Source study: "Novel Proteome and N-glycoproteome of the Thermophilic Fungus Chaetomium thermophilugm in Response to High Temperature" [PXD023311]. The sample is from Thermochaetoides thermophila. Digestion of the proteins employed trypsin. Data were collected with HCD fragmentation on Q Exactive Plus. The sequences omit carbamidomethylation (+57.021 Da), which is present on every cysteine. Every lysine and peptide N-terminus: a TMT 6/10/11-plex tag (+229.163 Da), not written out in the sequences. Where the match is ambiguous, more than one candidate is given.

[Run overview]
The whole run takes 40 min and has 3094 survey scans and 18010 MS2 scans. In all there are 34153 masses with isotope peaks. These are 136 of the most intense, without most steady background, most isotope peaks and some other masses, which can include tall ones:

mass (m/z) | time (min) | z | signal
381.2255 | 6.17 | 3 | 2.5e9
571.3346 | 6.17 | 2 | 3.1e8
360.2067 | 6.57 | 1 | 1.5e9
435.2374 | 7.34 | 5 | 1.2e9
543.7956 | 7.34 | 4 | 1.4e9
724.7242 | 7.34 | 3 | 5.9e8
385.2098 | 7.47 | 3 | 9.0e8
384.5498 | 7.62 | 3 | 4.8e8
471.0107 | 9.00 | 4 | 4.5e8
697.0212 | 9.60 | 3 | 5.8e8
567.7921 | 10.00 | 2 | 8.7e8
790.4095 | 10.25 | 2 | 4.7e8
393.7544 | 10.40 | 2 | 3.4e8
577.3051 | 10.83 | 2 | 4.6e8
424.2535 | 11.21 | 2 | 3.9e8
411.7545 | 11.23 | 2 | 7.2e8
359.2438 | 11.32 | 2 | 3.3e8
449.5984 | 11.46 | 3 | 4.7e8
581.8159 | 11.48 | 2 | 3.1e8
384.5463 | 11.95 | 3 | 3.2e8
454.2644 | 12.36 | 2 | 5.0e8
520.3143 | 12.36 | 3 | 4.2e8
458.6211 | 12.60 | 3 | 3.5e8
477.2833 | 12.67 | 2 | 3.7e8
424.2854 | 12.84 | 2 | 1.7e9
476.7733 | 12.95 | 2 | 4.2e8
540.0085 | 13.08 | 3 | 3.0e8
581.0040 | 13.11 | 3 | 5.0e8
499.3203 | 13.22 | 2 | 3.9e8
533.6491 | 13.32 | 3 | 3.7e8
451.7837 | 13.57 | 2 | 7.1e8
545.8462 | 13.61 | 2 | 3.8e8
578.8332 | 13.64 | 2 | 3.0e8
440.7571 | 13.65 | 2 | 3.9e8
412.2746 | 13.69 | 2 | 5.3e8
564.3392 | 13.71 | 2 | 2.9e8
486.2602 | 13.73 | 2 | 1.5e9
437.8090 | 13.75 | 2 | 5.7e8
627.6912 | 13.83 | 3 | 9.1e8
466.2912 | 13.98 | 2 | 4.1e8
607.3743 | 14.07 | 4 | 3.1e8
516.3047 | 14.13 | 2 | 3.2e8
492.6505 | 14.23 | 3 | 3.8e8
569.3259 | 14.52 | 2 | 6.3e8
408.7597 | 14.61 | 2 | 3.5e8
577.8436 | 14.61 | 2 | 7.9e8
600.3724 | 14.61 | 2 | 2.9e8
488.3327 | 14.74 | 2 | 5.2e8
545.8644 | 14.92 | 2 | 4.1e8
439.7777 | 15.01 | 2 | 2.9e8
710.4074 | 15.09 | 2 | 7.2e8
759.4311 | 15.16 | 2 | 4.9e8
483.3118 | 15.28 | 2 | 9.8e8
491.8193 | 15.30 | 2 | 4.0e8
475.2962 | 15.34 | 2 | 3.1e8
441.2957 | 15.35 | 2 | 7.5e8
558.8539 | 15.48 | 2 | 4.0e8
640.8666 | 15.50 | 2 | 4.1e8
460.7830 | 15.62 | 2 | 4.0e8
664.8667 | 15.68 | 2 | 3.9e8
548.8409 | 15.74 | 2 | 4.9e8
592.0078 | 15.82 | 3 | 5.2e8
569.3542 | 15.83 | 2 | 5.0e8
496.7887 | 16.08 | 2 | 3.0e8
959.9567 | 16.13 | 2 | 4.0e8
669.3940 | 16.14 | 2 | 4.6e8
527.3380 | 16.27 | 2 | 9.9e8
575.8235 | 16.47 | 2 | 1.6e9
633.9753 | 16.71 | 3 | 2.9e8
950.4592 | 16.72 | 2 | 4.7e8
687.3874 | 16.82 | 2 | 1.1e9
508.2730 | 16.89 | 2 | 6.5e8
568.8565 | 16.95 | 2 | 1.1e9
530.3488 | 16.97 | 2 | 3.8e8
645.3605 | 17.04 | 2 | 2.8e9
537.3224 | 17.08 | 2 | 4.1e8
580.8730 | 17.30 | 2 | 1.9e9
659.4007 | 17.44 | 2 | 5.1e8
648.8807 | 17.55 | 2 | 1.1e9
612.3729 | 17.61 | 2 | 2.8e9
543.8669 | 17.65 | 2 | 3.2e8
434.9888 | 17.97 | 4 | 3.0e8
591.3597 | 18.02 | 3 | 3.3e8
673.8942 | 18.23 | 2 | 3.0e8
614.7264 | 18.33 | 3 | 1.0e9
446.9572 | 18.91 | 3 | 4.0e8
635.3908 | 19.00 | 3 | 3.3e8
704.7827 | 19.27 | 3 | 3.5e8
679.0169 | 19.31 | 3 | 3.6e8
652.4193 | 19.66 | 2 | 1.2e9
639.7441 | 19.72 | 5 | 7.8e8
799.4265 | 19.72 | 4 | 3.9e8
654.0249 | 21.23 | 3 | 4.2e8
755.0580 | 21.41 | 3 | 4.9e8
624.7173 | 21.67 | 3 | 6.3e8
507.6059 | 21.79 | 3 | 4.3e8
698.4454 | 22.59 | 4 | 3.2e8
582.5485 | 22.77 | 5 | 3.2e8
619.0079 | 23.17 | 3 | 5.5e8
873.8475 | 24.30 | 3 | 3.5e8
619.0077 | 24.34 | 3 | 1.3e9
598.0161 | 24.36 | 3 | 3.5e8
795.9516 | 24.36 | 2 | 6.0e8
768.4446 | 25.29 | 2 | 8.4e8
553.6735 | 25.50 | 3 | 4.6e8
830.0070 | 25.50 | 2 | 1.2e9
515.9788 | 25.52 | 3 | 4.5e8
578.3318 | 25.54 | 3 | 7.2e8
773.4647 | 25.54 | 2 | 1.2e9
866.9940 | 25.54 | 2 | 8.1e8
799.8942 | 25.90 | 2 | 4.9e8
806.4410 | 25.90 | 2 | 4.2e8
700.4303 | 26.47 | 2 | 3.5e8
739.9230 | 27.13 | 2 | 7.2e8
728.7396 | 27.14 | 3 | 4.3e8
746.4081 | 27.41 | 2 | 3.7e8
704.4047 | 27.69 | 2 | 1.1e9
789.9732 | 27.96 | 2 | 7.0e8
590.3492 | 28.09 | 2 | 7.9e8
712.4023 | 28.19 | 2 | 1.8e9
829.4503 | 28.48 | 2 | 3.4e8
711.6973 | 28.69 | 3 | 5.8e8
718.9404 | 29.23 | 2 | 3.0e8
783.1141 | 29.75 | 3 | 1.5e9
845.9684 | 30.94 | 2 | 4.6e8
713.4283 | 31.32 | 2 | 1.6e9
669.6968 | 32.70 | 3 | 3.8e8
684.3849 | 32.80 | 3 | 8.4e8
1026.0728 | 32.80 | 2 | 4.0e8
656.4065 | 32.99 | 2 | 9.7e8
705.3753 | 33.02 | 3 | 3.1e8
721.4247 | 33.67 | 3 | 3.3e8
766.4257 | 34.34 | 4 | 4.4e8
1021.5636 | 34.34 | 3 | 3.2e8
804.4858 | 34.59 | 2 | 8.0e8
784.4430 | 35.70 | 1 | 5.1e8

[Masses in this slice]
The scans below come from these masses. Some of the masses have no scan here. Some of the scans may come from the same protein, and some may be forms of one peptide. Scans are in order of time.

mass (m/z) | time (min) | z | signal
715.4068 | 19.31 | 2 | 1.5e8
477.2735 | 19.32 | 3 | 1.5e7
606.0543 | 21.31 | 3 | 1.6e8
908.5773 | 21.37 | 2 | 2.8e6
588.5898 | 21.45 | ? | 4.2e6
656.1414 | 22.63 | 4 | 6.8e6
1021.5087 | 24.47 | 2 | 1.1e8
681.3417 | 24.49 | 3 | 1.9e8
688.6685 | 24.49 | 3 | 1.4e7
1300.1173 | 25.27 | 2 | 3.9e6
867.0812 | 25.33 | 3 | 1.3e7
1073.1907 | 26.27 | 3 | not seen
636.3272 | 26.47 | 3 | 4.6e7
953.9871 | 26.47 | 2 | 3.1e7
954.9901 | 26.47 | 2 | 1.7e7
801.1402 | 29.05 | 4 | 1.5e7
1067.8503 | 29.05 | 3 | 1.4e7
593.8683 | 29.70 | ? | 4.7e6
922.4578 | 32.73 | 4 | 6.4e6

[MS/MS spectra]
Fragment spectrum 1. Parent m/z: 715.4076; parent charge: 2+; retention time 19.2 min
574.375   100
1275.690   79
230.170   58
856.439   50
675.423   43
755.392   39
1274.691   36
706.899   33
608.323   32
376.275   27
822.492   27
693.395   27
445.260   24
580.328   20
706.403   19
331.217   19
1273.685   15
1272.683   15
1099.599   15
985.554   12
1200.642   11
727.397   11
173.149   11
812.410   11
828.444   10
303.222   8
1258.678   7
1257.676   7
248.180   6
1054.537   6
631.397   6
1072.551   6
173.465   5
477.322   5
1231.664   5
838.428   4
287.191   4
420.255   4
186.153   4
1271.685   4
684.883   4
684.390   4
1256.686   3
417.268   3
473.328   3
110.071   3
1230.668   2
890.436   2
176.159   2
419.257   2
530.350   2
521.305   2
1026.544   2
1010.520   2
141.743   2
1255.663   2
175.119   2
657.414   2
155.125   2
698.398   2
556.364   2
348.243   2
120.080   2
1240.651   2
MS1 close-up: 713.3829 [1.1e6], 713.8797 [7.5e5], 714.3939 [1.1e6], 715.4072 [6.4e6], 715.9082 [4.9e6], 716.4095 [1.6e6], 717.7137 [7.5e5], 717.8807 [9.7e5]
Possible peptides: {"TNYFTPTK": "99%"}
From: NAD-specific glutamate dehydrogenase (CTHT_0027020, G0S6V6, Chaetomium thermophilum)
Marked peaks: 120.08 = imm(F); 230.17 = cleaved tag; 303.22 = a1; 331.22 = b1; 376.28 = y1; 417.27 = a2; 445.26 = b2; 477.32 = y2; 556.36 = y3-H2O; 574.38 = y3; 580.33 = a3; 608.32 = b3; 657.41 = y4-H2O; 675.42 = y4; 706.40 = parent-H2O²⁺; 706.90 = parent-NH3²⁺; 727.40 = a4; 755.39 = b4; 822.49 = y5; 828.44 = a5; 838.43 = b5-H2O; 856.44 = b5; 985.55 = y6; 1026.54 = a7; 1054.54 = b7; 1099.60 = y7

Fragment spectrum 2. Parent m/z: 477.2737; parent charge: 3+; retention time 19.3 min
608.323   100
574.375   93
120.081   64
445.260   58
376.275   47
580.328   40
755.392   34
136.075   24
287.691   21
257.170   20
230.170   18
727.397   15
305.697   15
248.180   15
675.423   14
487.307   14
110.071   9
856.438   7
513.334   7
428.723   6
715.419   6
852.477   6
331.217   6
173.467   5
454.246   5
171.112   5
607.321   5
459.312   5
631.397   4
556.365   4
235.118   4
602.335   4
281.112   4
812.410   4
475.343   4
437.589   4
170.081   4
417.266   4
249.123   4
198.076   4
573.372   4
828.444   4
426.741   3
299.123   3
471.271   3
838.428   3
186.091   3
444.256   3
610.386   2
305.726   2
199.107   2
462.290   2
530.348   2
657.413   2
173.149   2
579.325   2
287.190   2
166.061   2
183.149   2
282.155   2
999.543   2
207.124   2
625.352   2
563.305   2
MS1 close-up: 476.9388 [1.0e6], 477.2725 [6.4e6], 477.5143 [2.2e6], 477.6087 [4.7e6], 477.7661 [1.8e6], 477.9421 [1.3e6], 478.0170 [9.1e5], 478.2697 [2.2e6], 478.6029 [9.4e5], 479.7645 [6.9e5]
Same neutral mass as scan 1, at another charge and at about the same time. Recurring here: scan 1's b1, b2, b3, b4, b5, y1, y3 and y4.
Possible peptides: {"TNYFTPTK": "99%"}
From: NAD-specific glutamate dehydrogenase (CTHT_0027020, G0S6V6, Chaetomium thermophilum)
Marked peaks: 120.08 = imm(F); 136.08 = imm(Y); 171.11 = internal TP-CO; 199.11 = internal TP; 230.17 = cleaved tag; 249.12 = internal FT; 287.69 = y3²⁺; 331.22 = b1; 376.28 = y1; 417.27 = a2; 445.26 = b2; 459.31 = y2-H2O; 471.27 = parent-H2O³⁺; 556.37 = y3-H2O; 574.38 = y3; 580.33 = a3; 608.32 = b3; 657.41 = y4-H2O; 675.42 = y4; 727.40 = a4; 755.39 = b4; 828.44 = a5; 838.43 = b5-H2O; 856.44 = b5

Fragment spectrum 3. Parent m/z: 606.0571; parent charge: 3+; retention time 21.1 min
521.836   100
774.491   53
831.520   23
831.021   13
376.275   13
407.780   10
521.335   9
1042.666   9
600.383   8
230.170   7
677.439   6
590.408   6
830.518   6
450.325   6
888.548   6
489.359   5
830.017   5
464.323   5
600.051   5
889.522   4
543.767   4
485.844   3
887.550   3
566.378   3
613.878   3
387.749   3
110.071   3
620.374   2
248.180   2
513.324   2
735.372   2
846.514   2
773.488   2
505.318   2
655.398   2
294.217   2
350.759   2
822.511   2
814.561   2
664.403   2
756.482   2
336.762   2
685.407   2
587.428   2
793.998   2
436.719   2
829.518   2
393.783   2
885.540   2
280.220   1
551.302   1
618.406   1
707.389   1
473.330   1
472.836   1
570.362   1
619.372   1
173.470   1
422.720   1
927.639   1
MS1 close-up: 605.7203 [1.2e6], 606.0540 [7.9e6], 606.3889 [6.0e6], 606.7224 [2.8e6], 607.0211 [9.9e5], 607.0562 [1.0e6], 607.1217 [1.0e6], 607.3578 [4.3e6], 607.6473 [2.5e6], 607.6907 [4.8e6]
Possible peptides: {"KLNLDPSTIK": "90%"}
From: NAD-specific glutamate dehydrogenase (CTHT_0027020, G0S6V6, Chaetomium thermophilum)
Marked peaks: 230.17 = cleaved tag; 294.22 = b1²⁺; 350.76 = b2²⁺; 376.28 = y1; 387.75 = y5²⁺; 407.78 = b3²⁺; 464.32 = b4²⁺; 489.36 = y2; 513.32 = b5-NH3²⁺; 521.84 = b5²⁺; 570.36 = b6²⁺; 587.43 = b1; 590.41 = y3; 600.05 = parent-H2O³⁺; 600.38 = parent-NH3³⁺; 613.88 = b7²⁺; 655.40 = b8-H2O²⁺; 664.40 = b8²⁺; 677.44 = y4; 756.48 = y5-H2O; 774.49 = y5; 814.56 = b3; 889.52 = y6; 927.64 = b4; 1042.67 = b5

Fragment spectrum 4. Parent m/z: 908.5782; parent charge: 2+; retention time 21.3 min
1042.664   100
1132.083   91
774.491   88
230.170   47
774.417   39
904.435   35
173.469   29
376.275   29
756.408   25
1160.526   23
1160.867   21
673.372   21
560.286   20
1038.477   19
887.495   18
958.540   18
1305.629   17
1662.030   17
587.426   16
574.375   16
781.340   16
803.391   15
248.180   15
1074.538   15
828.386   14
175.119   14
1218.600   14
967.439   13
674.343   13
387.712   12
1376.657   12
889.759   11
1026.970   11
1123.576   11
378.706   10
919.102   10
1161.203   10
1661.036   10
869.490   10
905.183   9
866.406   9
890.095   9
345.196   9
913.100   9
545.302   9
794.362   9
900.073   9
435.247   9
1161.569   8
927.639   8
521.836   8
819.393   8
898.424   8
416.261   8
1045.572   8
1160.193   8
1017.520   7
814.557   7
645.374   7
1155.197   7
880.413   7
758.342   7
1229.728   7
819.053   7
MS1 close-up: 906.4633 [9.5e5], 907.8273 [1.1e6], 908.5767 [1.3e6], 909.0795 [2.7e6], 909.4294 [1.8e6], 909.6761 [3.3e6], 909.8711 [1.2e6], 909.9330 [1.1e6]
The same neutral mass as scan 3, at another charge and at about the same time. Shared peaks include that scan's b1, b3, b4, b5, b5²⁺, y1 and y5.
Possible peptides: {"KLNLDPSTIK": "99%"}
From: NAD-specific glutamate dehydrogenase (CTHT_0027020, G0S6V6, Chaetomium thermophilum)
Marked peaks: 230.17 = cleaved tag; 376.28 = y1; 521.84 = b5²⁺; 587.43 = b1; 774.49 = y5; 814.56 = b3; 900.07 = parent-NH3²⁺; 927.64 = b4; 1042.66 = b5; 1229.73 = y9

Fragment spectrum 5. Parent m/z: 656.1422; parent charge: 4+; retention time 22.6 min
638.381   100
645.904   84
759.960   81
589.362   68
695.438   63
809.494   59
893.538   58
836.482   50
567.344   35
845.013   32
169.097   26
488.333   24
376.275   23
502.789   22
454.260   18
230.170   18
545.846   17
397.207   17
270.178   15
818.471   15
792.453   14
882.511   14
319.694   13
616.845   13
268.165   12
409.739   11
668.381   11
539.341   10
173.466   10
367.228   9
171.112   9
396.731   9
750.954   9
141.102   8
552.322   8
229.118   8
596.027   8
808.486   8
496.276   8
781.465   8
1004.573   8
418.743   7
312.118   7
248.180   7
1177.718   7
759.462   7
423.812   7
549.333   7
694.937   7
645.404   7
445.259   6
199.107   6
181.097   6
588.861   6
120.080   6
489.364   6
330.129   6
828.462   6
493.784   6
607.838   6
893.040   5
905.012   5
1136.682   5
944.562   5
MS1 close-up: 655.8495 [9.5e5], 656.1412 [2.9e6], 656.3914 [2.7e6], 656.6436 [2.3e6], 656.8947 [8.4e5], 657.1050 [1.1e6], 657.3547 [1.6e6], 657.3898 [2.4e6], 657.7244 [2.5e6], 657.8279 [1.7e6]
Possible peptides: {"HSIAPTPAVEVLSDEKLK": "99%"}
From: NAD-specific glutamate dehydrogenase (CTHT_0027020, G0S6V6, Chaetomium thermophilum)
Marked peaks: 141.10 = internal AP-CO; 169.10 = internal AP; 171.11 = internal AV; 181.10 = internal PT-H2O; 199.11 = internal PT; 229.12 = internal VE; 230.17 = cleaved tag; 268.17 = internal PAV; 319.69 = b4²⁺; 367.23 = b1; 376.28 = y1; 397.21 = internal PAVE; 409.74 = b6-H2O²⁺; 418.74 = b6²⁺; 423.81 = y3²⁺; 454.26 = b2; 488.33 = y4²⁺; 489.36 = y2; 493.78 = b8-H2O²⁺; 496.28 = internal PAVEV; 502.79 = b8²⁺; 545.85 = y5²⁺; 549.33 = b3-H2O; 552.32 = b9²⁺; 567.34 = b3; 589.36 = y6²⁺; 596.03 = y12³⁺; 607.84 = b10-H2O²⁺; 616.85 = b10²⁺; 638.38 = b4; 645.90 = y7²⁺; 695.44 = y8²⁺; 750.95 = y9-H2O²⁺; 759.96 = y9²⁺; 808.49 = a6; 809.49 = y10²⁺; 818.47 = b6-H2O; 836.48 = b6; 845.01 = y11²⁺; 893.54 = y12²⁺; 1004.57 = b8; 1177.72 = y6

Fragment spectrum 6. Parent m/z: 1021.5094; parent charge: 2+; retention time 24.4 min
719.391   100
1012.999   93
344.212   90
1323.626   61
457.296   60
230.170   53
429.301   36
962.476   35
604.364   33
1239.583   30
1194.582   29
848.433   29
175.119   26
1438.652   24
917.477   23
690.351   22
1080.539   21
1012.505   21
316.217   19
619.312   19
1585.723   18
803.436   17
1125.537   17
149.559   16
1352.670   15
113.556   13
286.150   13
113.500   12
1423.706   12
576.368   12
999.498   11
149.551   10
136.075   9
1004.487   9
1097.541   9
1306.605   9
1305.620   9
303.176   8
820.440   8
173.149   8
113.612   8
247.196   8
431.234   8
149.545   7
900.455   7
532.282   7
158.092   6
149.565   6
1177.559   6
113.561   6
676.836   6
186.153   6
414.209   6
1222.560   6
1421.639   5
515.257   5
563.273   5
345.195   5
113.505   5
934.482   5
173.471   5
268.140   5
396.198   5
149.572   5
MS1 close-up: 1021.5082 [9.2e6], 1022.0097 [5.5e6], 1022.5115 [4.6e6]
Possible peptides: {"NLFDENYNLASTQQR": "99%"}
From: NAD-specific glutamate dehydrogenase (CTHT_0027020, G0S6V6, Chaetomium thermophilum)
Marked peaks: 136.08 = imm(Y); 158.09 = y1-NH3; 175.12 = y1; 230.17 = cleaved tag; 286.15 = y2-NH3; 303.18 = y2; 316.22 = a1; 344.21 = b1; 414.21 = y3-NH3; 429.30 = a2; 431.23 = y3; 457.30 = b2; 515.26 = y4-NH3; 532.28 = y4; 576.37 = a3; 604.36 = b3; 619.31 = y5; 690.35 = y6; 719.39 = b4; 803.44 = y7; 820.44 = a5; 848.43 = b5; 900.46 = y8-NH3; 917.48 = y8; 934.48 = a6; 962.48 = b6; 1012.51 = parent-H2O²⁺; 1013.00 = parent-NH3²⁺; 1080.54 = y9; 1097.54 = a7; 1125.54 = b7; 1177.56 = y10-NH3; 1194.58 = y10; 1222.56 = b8-NH3; 1239.58 = b8; 1305.62 = y11-H2O; 1306.61 = y11-NH3; 1323.63 = y11; 1352.67 = b9; 1423.71 = b10; 1438.65 = y12; 1585.72 = y13

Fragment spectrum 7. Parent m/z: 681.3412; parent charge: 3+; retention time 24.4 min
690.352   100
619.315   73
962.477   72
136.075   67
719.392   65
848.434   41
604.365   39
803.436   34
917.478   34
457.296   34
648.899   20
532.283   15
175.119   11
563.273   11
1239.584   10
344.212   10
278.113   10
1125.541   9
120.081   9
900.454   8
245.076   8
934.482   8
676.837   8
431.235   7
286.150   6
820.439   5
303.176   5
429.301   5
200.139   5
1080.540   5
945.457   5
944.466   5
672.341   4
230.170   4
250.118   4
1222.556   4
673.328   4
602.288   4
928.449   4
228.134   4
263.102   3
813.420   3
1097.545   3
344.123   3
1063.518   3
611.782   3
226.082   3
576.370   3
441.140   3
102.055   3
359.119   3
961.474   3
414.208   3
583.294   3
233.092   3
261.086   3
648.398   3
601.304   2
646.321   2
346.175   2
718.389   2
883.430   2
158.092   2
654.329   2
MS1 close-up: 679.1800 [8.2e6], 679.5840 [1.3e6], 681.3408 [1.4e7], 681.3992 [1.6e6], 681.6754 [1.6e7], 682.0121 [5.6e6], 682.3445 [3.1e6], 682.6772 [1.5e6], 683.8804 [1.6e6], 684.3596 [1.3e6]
Same neutral mass as scan 6, at another charge and at about the same time. Recurring here: that scan's y2, y3, y4, y5, y6, y7, y8 and y9.
Possible peptides: {"NLFDENYNLASTQQR": "99%"}
From: NAD-specific glutamate dehydrogenase (CTHT_0027020, G0S6V6, Chaetomium thermophilum)
Marked peaks: 102.06 = imm(E); 120.08 = imm(F); 136.08 = imm(Y); 158.09 = y1-NH3; 175.12 = y1; 200.14 = internal NL-CO; 228.13 = internal NL; 230.17 = cleaved tag; 245.08 = internal DE; 250.12 = internal NY-CO; 263.10 = internal FD; 278.11 = internal NY; 286.15 = y2-NH3; 303.18 = y2; 344.21 = b1; 359.12 = internal DEN; 414.21 = y3-NH3; 429.30 = a2; 431.24 = y3; 457.30 = b2; 532.28 = y4; 576.37 = a3; 601.30 = y5-H2O; 602.29 = y5-NH3; 604.37 = b3; 619.32 = y5; 672.34 = y6-H2O; 673.33 = y6-NH3; 690.35 = y6; 719.39 = b4; 803.44 = y7; 820.44 = a5; 848.43 = b5; 900.45 = y8-NH3; 917.48 = y8; 934.48 = a6; 944.47 = b6-H2O; 945.46 = b6-NH3; 962.48 = b6; 1063.52 = y9-NH3; 1080.54 = y9; 1097.55 = a7; 1125.54 = b7; 1222.56 = b8-NH3; 1239.58 = b8

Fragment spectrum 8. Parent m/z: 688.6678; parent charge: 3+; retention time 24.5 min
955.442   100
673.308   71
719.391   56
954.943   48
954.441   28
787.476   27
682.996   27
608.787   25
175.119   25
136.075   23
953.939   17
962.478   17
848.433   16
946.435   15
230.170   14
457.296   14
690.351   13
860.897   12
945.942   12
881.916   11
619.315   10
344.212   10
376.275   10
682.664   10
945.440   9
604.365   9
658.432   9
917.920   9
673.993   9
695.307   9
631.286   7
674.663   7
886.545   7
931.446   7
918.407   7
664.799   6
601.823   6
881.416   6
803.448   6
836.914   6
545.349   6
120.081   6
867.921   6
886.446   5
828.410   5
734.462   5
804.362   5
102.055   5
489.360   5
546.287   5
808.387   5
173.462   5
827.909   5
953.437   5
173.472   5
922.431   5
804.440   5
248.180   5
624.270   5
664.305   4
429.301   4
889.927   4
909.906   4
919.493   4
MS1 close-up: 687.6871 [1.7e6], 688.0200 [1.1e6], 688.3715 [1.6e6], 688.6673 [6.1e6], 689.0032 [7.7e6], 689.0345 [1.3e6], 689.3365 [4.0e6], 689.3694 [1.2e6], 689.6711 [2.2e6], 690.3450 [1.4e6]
Possible peptides: no reliable match

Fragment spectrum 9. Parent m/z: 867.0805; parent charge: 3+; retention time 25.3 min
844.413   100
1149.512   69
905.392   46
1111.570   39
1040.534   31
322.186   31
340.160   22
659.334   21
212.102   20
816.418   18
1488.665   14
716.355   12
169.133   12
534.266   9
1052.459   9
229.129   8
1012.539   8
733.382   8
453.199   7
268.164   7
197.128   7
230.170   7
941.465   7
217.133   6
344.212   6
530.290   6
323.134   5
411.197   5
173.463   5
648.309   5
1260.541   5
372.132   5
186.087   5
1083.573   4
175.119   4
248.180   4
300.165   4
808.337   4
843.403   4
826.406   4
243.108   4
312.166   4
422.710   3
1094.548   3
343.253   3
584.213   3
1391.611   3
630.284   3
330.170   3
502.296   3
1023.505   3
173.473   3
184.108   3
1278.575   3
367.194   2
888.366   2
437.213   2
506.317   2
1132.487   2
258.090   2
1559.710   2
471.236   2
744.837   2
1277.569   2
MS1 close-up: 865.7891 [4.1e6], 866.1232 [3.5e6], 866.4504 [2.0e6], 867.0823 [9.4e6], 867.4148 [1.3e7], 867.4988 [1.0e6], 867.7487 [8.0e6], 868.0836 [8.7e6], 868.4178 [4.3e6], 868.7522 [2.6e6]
Possible peptides: {"NWEGQPVAPNQPFPCNPDFR": "99%"}
From: 37S ribosomal protein S35, mitochondrial (CTHT_0011390, G0S0V6, Chaetomium thermophilum)
Marked peaks: 169.13 = internal PV-CO; 175.12 = y1; 184.11 = internal PN-CO; 186.09 = internal GQ; 197.13 = internal PV; 212.10 = internal PN; 230.17 = cleaved tag; 243.11 = internal NQ; 258.09 = internal PC; 268.16 = internal PVA; 322.19 = y2; 340.16 = internal PNQ; 344.21 = b1; 372.13 = internal PCN; 411.20 = internal APNQ; 437.21 = y3; 453.20 = y7²⁺; 502.30 = a2; 530.29 = b2; 534.27 = y4; 584.21 = internal PCNPD; 630.28 = y10-H2O²⁺; 648.31 = y5; 659.33 = b3; 716.36 = b4; 744.84 = y12²⁺; 808.34 = y6; 816.42 = a5; 826.41 = b5-H2O; 844.41 = b5; 888.37 = y7-NH3; 905.39 = y7; 941.47 = b6; 1012.54 = a7; 1023.51 = b7-NH3; 1040.53 = b7; 1052.46 = y8; 1083.57 = a8; 1094.55 = b8-NH3; 1111.57 = b8; 1132.49 = y9-NH3; 1149.51 = y9; 1260.54 = y10-NH3; 1277.57 = y10; 1278.58 = y10+i; 1391.61 = y11; 1488.67 = y12; 1559.71 = y13

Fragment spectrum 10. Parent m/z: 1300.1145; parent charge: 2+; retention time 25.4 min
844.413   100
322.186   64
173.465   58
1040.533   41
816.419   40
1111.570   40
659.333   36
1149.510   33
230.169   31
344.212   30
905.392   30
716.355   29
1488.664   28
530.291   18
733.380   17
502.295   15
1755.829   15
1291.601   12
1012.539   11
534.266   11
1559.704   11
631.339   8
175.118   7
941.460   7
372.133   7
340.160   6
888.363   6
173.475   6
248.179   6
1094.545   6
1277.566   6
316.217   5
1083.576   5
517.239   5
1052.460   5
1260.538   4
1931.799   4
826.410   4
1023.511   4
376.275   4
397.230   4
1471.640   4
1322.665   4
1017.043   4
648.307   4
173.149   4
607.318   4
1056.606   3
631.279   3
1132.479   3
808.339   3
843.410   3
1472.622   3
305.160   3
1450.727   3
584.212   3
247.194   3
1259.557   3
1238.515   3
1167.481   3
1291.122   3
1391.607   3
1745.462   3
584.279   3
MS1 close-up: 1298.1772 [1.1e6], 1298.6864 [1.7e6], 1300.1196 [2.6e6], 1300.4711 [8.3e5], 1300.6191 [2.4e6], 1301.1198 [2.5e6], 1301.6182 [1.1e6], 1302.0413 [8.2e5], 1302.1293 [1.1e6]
The same neutral mass as scan 9, in a different charge state and at about the same time. Recurring here: scan 9's y6, y7, y8, y9, y10, y11, y12 and y13.
Possible peptides: {"NWEGQPVAPNQPFPCNPDFR": "99%"}
From: 37S ribosomal protein S35, mitochondrial (CTHT_0011390, G0S0V6, Chaetomium thermophilum)
Marked peaks: 175.12 = y1; 230.17 = cleaved tag; 305.16 = y2-NH3; 316.22 = a1; 322.19 = y2; 340.16 = internal PNQ; 344.21 = b1; 372.13 = internal PCN; 502.30 = a2; 517.24 = y4-NH3; 530.29 = b2; 534.27 = y4; 584.21 = internal PCNPD; 584.28 = internal PNQPF; 607.32 = internal PVAPNQ; 631.28 = y5-NH3; 631.34 = a3; 648.31 = y5; 659.33 = b3; 716.36 = b4; 808.34 = y6; 816.42 = a5; 826.41 = b5-H2O; 844.41 = b5; 888.36 = y7-NH3; 905.39 = y7; 941.46 = b6; 1012.54 = a7; 1023.51 = b7-NH3; 1040.53 = b7; 1052.46 = y8; 1083.58 = a8; 1094.55 = b8-NH3; 1111.57 = b8; 1132.48 = y9-NH3; 1149.51 = y9; 1259.56 = y10-H2O; 1260.54 = y10-NH3; 1277.57 = y10; 1291.12 = parent-H2O²⁺; 1291.60 = parent-NH3²⁺; 1322.67 = b10; 1391.61 = y11; 1450.73 = b11; 1471.64 = y12-NH3; 1488.66 = y12; 1559.70 = y13; 1755.83 = y15

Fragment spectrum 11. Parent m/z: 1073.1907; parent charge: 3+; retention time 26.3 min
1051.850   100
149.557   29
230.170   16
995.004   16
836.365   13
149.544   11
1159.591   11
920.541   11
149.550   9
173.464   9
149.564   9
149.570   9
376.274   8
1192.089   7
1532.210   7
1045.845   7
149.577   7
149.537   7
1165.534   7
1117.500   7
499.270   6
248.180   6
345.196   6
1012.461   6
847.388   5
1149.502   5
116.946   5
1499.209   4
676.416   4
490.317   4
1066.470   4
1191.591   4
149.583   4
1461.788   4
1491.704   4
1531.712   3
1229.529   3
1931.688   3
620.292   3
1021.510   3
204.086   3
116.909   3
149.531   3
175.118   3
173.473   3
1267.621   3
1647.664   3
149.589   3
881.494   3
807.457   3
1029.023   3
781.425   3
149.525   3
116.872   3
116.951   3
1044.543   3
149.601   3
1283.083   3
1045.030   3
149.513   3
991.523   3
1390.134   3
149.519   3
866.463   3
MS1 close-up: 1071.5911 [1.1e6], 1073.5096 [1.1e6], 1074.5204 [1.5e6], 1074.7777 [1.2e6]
Possible peptides: {"DSGMTDM(ox)FVPCGGRPESIDLMSVNK": "90%"}
From: NAD-specific glutamate dehydrogenase (CTHT_0027020, G0S6V6, Chaetomium thermophilum)
Marked peaks: 230.17 = cleaved tag; 345.20 = b1; 376.27 = y1; 490.32 = y2; 620.29 = b4; 676.42 = y4; 807.46 = y5; 836.37 = b6; 866.46 = y14²⁺; 920.54 = y6; 995.00 = y16²⁺; 1044.54 = y17²⁺; 1051.85 = parent-CH4SO³⁺; 1066.47 = b8-CH4SO; 1149.50 = b19²⁺; 1159.59 = y19-CH4SO²⁺; 1165.53 = b9-CH4SO; 1191.59 = y19²⁺; 1192.09 = y19²⁺+i; 1229.53 = b9; 1461.79 = y11

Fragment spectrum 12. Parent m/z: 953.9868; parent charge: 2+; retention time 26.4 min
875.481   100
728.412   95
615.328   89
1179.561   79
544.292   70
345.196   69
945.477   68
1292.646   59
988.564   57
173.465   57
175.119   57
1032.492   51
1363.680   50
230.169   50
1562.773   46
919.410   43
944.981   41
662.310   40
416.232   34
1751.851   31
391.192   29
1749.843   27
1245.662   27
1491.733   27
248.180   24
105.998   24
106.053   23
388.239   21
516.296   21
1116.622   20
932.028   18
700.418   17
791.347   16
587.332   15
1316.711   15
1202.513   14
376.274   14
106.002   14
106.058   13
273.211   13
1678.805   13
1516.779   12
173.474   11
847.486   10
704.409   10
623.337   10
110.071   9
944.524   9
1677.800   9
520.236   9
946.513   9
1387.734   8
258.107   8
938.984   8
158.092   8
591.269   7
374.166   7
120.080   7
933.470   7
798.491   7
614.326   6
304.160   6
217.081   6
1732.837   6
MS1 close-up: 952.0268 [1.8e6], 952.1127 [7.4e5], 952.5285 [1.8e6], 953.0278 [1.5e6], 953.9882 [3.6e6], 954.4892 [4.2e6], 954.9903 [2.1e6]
Possible peptides: {"DAQALFIQEAAESER": "99%"}
From: 37S ribosomal protein S35, mitochondrial (CTHT_0011390, G0S0V6, Chaetomium thermophilum)
Marked peaks: 120.08 = imm(F); 158.09 = y1-NH3; 175.12 = y1; 217.08 = internal ES; 230.17 = cleaved tag; 258.11 = internal QE; 304.16 = y2; 345.20 = b1; 374.17 = y3-NH3; 388.24 = a2; 391.19 = y3; 416.23 = b2; 516.30 = a3; 520.24 = y4; 544.29 = b3; 587.33 = a4; 591.27 = y5; 615.33 = b4; 662.31 = y6; 700.42 = a5; 728.41 = b5; 791.35 = y7; 847.49 = a6; 875.48 = b6; 919.41 = y8; 944.98 = parent-H2O²⁺; 945.48 = parent-NH3²⁺; 988.56 = b7; 1032.49 = y9; 1116.62 = b8; 1179.56 = y10; 1245.66 = b9; 1292.65 = y11; 1316.71 = b10; 1363.68 = y12; 1387.73 = b11; 1491.73 = y13; 1516.78 = b12; 1562.77 = y14

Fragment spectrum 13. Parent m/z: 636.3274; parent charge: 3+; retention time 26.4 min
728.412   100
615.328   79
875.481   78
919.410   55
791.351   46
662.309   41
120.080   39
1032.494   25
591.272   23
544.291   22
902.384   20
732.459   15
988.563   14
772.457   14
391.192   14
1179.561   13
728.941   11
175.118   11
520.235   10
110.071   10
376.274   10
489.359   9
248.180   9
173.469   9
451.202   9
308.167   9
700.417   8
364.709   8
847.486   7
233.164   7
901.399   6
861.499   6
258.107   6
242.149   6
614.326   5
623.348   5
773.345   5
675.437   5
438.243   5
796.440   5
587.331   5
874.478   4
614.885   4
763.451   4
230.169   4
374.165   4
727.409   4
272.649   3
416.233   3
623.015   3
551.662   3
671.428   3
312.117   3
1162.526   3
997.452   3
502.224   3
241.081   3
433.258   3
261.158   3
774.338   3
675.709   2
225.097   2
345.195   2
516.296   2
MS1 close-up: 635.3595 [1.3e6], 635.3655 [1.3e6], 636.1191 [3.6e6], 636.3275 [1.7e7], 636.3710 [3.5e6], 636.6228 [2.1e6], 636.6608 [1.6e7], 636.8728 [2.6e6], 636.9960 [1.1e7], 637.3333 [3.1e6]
The same neutral mass as scan 12, in a different charge state and at about the same time. Recurring here: that scan's y3, y4, y5, y6, y7, y8, y9 and y10.
Possible peptides: {"DAQALFIQEAAESER": "99%"}
From: 37S ribosomal protein S35, mitochondrial (CTHT_0011390, G0S0V6, Chaetomium thermophilum)
Marked peaks: 120.08 = imm(F); 175.12 = y1; 230.17 = cleaved tag; 233.16 = internal LF-CO; 242.15 = internal IQ; 258.11 = internal QE; 261.16 = internal LF; 345.20 = b1; 374.17 = y3-NH3; 391.19 = y3; 416.23 = b2; 451.20 = y8-H2O²⁺; 502.22 = y4-H2O; 516.30 = a3; 520.24 = y4; 544.29 = b3; 587.33 = a4; 591.27 = y5; 615.33 = b4; 662.31 = y6; 700.42 = a5; 728.41 = b5; 773.35 = y7-H2O; 791.35 = y7; 847.49 = a6; 875.48 = b6; 901.40 = y8-H2O; 902.38 = y8-NH3; 919.41 = y8; 988.56 = b7; 1032.49 = y9; 1162.53 = y10-NH3; 1179.56 = y10

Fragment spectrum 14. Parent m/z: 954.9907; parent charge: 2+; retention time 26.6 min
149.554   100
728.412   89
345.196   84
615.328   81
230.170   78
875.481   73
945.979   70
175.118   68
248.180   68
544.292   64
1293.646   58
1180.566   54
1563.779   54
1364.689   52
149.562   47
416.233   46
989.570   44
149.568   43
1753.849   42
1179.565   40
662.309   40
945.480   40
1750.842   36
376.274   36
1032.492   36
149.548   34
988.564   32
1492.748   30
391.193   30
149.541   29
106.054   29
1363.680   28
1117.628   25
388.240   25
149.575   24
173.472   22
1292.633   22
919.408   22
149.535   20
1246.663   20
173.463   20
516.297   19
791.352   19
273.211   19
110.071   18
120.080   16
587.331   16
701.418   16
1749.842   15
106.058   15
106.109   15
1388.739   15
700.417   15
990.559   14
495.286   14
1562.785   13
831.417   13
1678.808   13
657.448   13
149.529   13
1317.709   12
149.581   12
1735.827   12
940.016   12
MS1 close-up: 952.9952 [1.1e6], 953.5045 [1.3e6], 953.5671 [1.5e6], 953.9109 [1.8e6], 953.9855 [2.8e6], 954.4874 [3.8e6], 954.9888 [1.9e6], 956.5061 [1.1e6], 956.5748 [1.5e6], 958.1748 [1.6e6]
Possible peptides: {"DAQALFIQEAAESER isolated at M+2": "99%"}
From: 37S ribosomal protein S35, mitochondrial (CTHT_0011390, G0S0V6, Chaetomium thermophilum)
Marked peaks: 120.08 = imm(F); 175.12 = y1; 230.17 = cleaved tag; 345.20 = b1; 388.24 = a2; 391.19 = y3; 416.23 = b2; 516.30 = a3; 544.29 = b3; 587.33 = a4; 615.33 = b4; 662.31 = y6; 700.42 = a5; 701.42 = a5+i; 728.41 = b5; 791.35 = y7; 875.48 = b6; 919.41 = y8; 945.48 = parent-NH3²⁺; 945.98 = parent-NH3²⁺+i; 988.56 = b7; 989.57 = b7+i; 1032.49 = y9; 1179.57 = y10; 1180.57 = y10+i; 1292.63 = y11; 1293.65 = y11+i; 1363.68 = y12; 1364.69 = y12+i; 1562.79 = y14; 1563.78 = y14+i

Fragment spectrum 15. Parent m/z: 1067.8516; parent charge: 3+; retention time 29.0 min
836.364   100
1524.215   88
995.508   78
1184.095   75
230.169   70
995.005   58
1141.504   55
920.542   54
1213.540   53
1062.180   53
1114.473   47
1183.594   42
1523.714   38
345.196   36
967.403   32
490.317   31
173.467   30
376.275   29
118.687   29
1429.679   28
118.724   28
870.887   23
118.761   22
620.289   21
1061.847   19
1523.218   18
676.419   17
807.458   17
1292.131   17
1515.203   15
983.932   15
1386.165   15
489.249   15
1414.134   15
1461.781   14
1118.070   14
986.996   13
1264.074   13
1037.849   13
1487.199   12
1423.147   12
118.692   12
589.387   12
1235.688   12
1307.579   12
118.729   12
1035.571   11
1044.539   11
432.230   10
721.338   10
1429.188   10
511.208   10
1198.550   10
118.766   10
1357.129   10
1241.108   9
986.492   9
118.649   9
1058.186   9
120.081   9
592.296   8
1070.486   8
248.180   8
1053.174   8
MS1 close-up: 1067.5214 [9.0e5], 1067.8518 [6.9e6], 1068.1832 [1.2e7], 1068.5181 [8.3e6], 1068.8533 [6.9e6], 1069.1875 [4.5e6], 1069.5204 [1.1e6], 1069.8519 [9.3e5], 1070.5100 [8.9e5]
Against scan 11, this peptide measures about 16.02 Da lighter. The peaks in common include scan 11's y1, y2, y4, y5, y6, y11, y16²⁺ and y17²⁺. Shifted by that mass, divided by the ion's charge: that scan's b19²⁺ to 1141.50, y19²⁺ to 1183.59.
Possible peptides: {"DSGMTDMFVPCGGRPESIDLMSVNK": "99%"}
From: NAD-specific glutamate dehydrogenase (CTHT_0027020, G0S6V6, Chaetomium thermophilum)
Marked peaks: 120.08 = imm(F); 230.17 = cleaved tag; 345.20 = b1; 376.28 = y1; 432.23 = b2; 489.25 = b3; 490.32 = y2; 589.39 = y3; 592.30 = a4; 620.29 = b4; 676.42 = y4; 721.34 = b5; 807.46 = y5; 836.36 = b6; 870.89 = b14²⁺; 920.54 = y6; 967.40 = b7; 983.93 = b16²⁺; 986.49 = y16-NH3²⁺; 987.00 = y16-NH3²⁺+i; 995.01 = y16²⁺; 995.51 = y16²⁺+i; 1035.57 = y7; 1044.54 = y17²⁺; 1061.85 = parent-H2O³⁺; 1062.18 = parent-NH3³⁺; 1114.47 = b8; 1118.07 = y18²⁺; 1141.50 = b19²⁺; 1183.59 = y19²⁺; 1184.10 = y19²⁺+i; 1213.54 = b9; 1235.69 = y9; 1241.11 = y20²⁺; 1429.19 = y24²⁺; 1429.68 = y24²⁺+i; 1461.78 = y11

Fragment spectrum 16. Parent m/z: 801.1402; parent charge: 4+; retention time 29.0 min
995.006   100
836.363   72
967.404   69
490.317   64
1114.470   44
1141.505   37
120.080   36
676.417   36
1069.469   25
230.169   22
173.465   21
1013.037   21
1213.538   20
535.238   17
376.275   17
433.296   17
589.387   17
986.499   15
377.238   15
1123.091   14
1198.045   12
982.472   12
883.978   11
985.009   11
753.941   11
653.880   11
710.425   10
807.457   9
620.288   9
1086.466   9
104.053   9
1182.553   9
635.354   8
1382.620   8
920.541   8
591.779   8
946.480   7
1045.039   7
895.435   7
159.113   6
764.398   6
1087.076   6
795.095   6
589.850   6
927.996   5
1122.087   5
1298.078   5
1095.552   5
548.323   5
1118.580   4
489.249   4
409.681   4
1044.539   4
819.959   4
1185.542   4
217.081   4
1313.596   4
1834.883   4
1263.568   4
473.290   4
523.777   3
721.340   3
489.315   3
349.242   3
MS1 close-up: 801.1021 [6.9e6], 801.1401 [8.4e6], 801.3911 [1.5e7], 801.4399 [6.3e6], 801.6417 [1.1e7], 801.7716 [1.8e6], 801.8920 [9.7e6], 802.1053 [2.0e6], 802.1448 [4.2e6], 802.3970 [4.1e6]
The same neutral mass as scan 15, in a different charge state and at about the same time. The peaks in common include scan 15's y1, y2, y3, y4, y5, y6, y16²⁺ and y17²⁺.
Possible peptides: {"DSGMTDMFVPCGGRPESIDLMSVNK": "99%"}
From: NAD-specific glutamate dehydrogenase (CTHT_0027020, G0S6V6, Chaetomium thermophilum)
Marked peaks: 104.05 = imm(M); 120.08 = imm(F); 217.08 = internal TD; 230.17 = cleaved tag; 376.28 = y1; 473.29 = y2-NH3; 489.25 = b3; 490.32 = y2; 589.39 = y3; 620.29 = b4; 676.42 = y4; 721.34 = b5; 807.46 = y5; 836.36 = b6; 920.54 = y6; 946.48 = y15²⁺; 967.40 = b7; 986.50 = y16-NH3²⁺; 995.01 = y16²⁺; 1044.54 = y17²⁺; 1045.04 = y17²⁺+i; 1114.47 = b8; 1141.51 = b19²⁺; 1185.54 = a9; 1198.05 = b20²⁺; 1213.54 = b9; 1263.57 = b21²⁺; 1298.08 = b22-H2O²⁺

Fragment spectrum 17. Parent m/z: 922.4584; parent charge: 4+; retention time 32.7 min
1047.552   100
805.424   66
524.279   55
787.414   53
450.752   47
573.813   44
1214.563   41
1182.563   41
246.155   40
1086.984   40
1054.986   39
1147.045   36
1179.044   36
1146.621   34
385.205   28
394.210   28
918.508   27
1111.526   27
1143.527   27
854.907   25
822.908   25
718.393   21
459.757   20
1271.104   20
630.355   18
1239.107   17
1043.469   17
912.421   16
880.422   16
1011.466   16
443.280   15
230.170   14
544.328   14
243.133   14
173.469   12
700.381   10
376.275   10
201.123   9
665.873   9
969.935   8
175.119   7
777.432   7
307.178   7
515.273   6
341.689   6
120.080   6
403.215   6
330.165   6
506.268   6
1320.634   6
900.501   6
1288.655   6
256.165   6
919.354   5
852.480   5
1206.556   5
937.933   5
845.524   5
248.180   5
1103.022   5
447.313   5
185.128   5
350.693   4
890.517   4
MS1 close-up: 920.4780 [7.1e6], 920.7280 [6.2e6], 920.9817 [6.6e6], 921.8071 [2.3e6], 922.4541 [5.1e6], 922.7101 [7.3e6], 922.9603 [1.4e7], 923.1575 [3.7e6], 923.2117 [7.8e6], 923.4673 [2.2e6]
Possible peptides: {"GGVTSSSLEVLAALSFDDKGFVENM(ox)CHDAR": "99%"}
From: NAD-specific glutamate dehydrogenase (CTHT_0027020, G0S6V6, Chaetomium thermophilum)
Marked peaks: 120.08 = imm(F); 175.12 = y1; 185.13 = internal LA; 201.12 = internal VT; 230.17 = cleaved tag; 243.13 = internal LE; 246.16 = y2; 256.17 = internal LAA; 330.17 = internal SLE; 443.28 = b3; 544.33 = b4; 700.38 = b6-H2O; 718.39 = b6; 777.43 = a7; 787.41 = b7-H2O; 805.42 = b7; 822.91 = y12-CH4SO²⁺; 854.91 = y12²⁺; 880.42 = y13-CH4SO²⁺; 890.52 = a8; 900.50 = b8-H2O; 912.42 = y13²⁺; 918.51 = b8; 919.35 = y7; 937.93 = y14-CH4SO²⁺; 969.94 = y14²⁺; 1011.47 = y15-CH4SO²⁺; 1043.47 = y15²⁺; 1047.55 = b9; 1054.99 = y16-CH4SO²⁺; 1086.98 = y16²⁺; 1111.53 = y17-CH4SO²⁺; 1143.53 = y17²⁺; 1146.62 = b10; 1147.05 = y18-CH4SO²⁺; 1179.04 = y18²⁺; 1182.56 = y19-CH4SO²⁺; 1214.56 = y19²⁺; 1239.11 = y20-CH4SO²⁺; 1271.10 = y20²⁺; 1320.63 = y21²⁺

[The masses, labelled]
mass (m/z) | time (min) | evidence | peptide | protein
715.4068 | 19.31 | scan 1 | TNYFTPTK | NAD-specific glutamate dehydrogenase (G0S6V6)
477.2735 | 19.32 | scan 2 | TNYFTPTK | NAD-specific glutamate dehydrogenase (G0S6V6)
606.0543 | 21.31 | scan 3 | KLNLDPSTIK | NAD-specific glutamate dehydrogenase (G0S6V6)
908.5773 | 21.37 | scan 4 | KLNLDPSTIK | NAD-specific glutamate dehydrogenase (G0S6V6)
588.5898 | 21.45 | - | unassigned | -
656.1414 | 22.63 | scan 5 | HSIAPTPAVEVLSDEKLK | NAD-specific glutamate dehydrogenase (G0S6V6)
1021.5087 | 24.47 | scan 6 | NLFDENYNLASTQQR | NAD-specific glutamate dehydrogenase (G0S6V6)
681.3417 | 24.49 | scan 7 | NLFDENYNLASTQQR | NAD-specific glutamate dehydrogenase (G0S6V6)
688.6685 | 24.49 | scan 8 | unassigned | -
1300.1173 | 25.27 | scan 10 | NWEGQPVAPNQPFPCNPDFR | 37S ribosomal protein S35, mitochondrial (G0S0V6)
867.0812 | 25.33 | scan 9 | NWEGQPVAPNQPFPCNPDFR | 37S ribosomal protein S35, mitochondrial (G0S0V6)
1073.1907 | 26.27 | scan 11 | DSGMTDM(ox)FVPCGGRPESIDLMSVNK | NAD-specific glutamate dehydrogenase (G0S6V6)
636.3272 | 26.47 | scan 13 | DAQALFIQEAAESER | 37S ribosomal protein S35, mitochondrial (G0S0V6)
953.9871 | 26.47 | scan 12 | DAQALFIQEAAESER | 37S ribosomal protein S35, mitochondrial (G0S0V6)
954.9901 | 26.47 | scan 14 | DAQALFIQEAAESER isolated at M+2 | 37S ribosomal protein S35, mitochondrial (G0S0V6)
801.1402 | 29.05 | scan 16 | DSGMTDMFVPCGGRPESIDLMSVNK | NAD-specific glutamate dehydrogenase (G0S6V6)
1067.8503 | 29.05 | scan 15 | DSGMTDMFVPCGGRPESIDLMSVNK | NAD-specific glutamate dehydrogenase (G0S6V6)
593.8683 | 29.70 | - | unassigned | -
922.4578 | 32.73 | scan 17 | GGVTSSSLEVLAALSFDDKGFVENM(ox)CHDAR | NAD-specific glutamate dehydrogenase (G0S6V6)

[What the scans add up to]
- Scans 1, 2, 3, 4, 5, 6, 7, 11, 15, 16 and 17: 6 peptides of NAD-specific glutamate dehydrogenase (CTHT_0027020, G0S6V6, Chaetomium thermophilum). These scans cover residues 504-521, 550-557, 621-635, 759-768, 866-890 and 934-963 of its 1103 residues.
- Scans 9, 10, 12, 13 and 14: 2 peptides of 37S ribosomal protein S35, mitochondrial (CTHT_0011390, G0S0V6, Chaetomium thermophilum). These scans cover residues 109-128 and 276-290 of its 360 residues.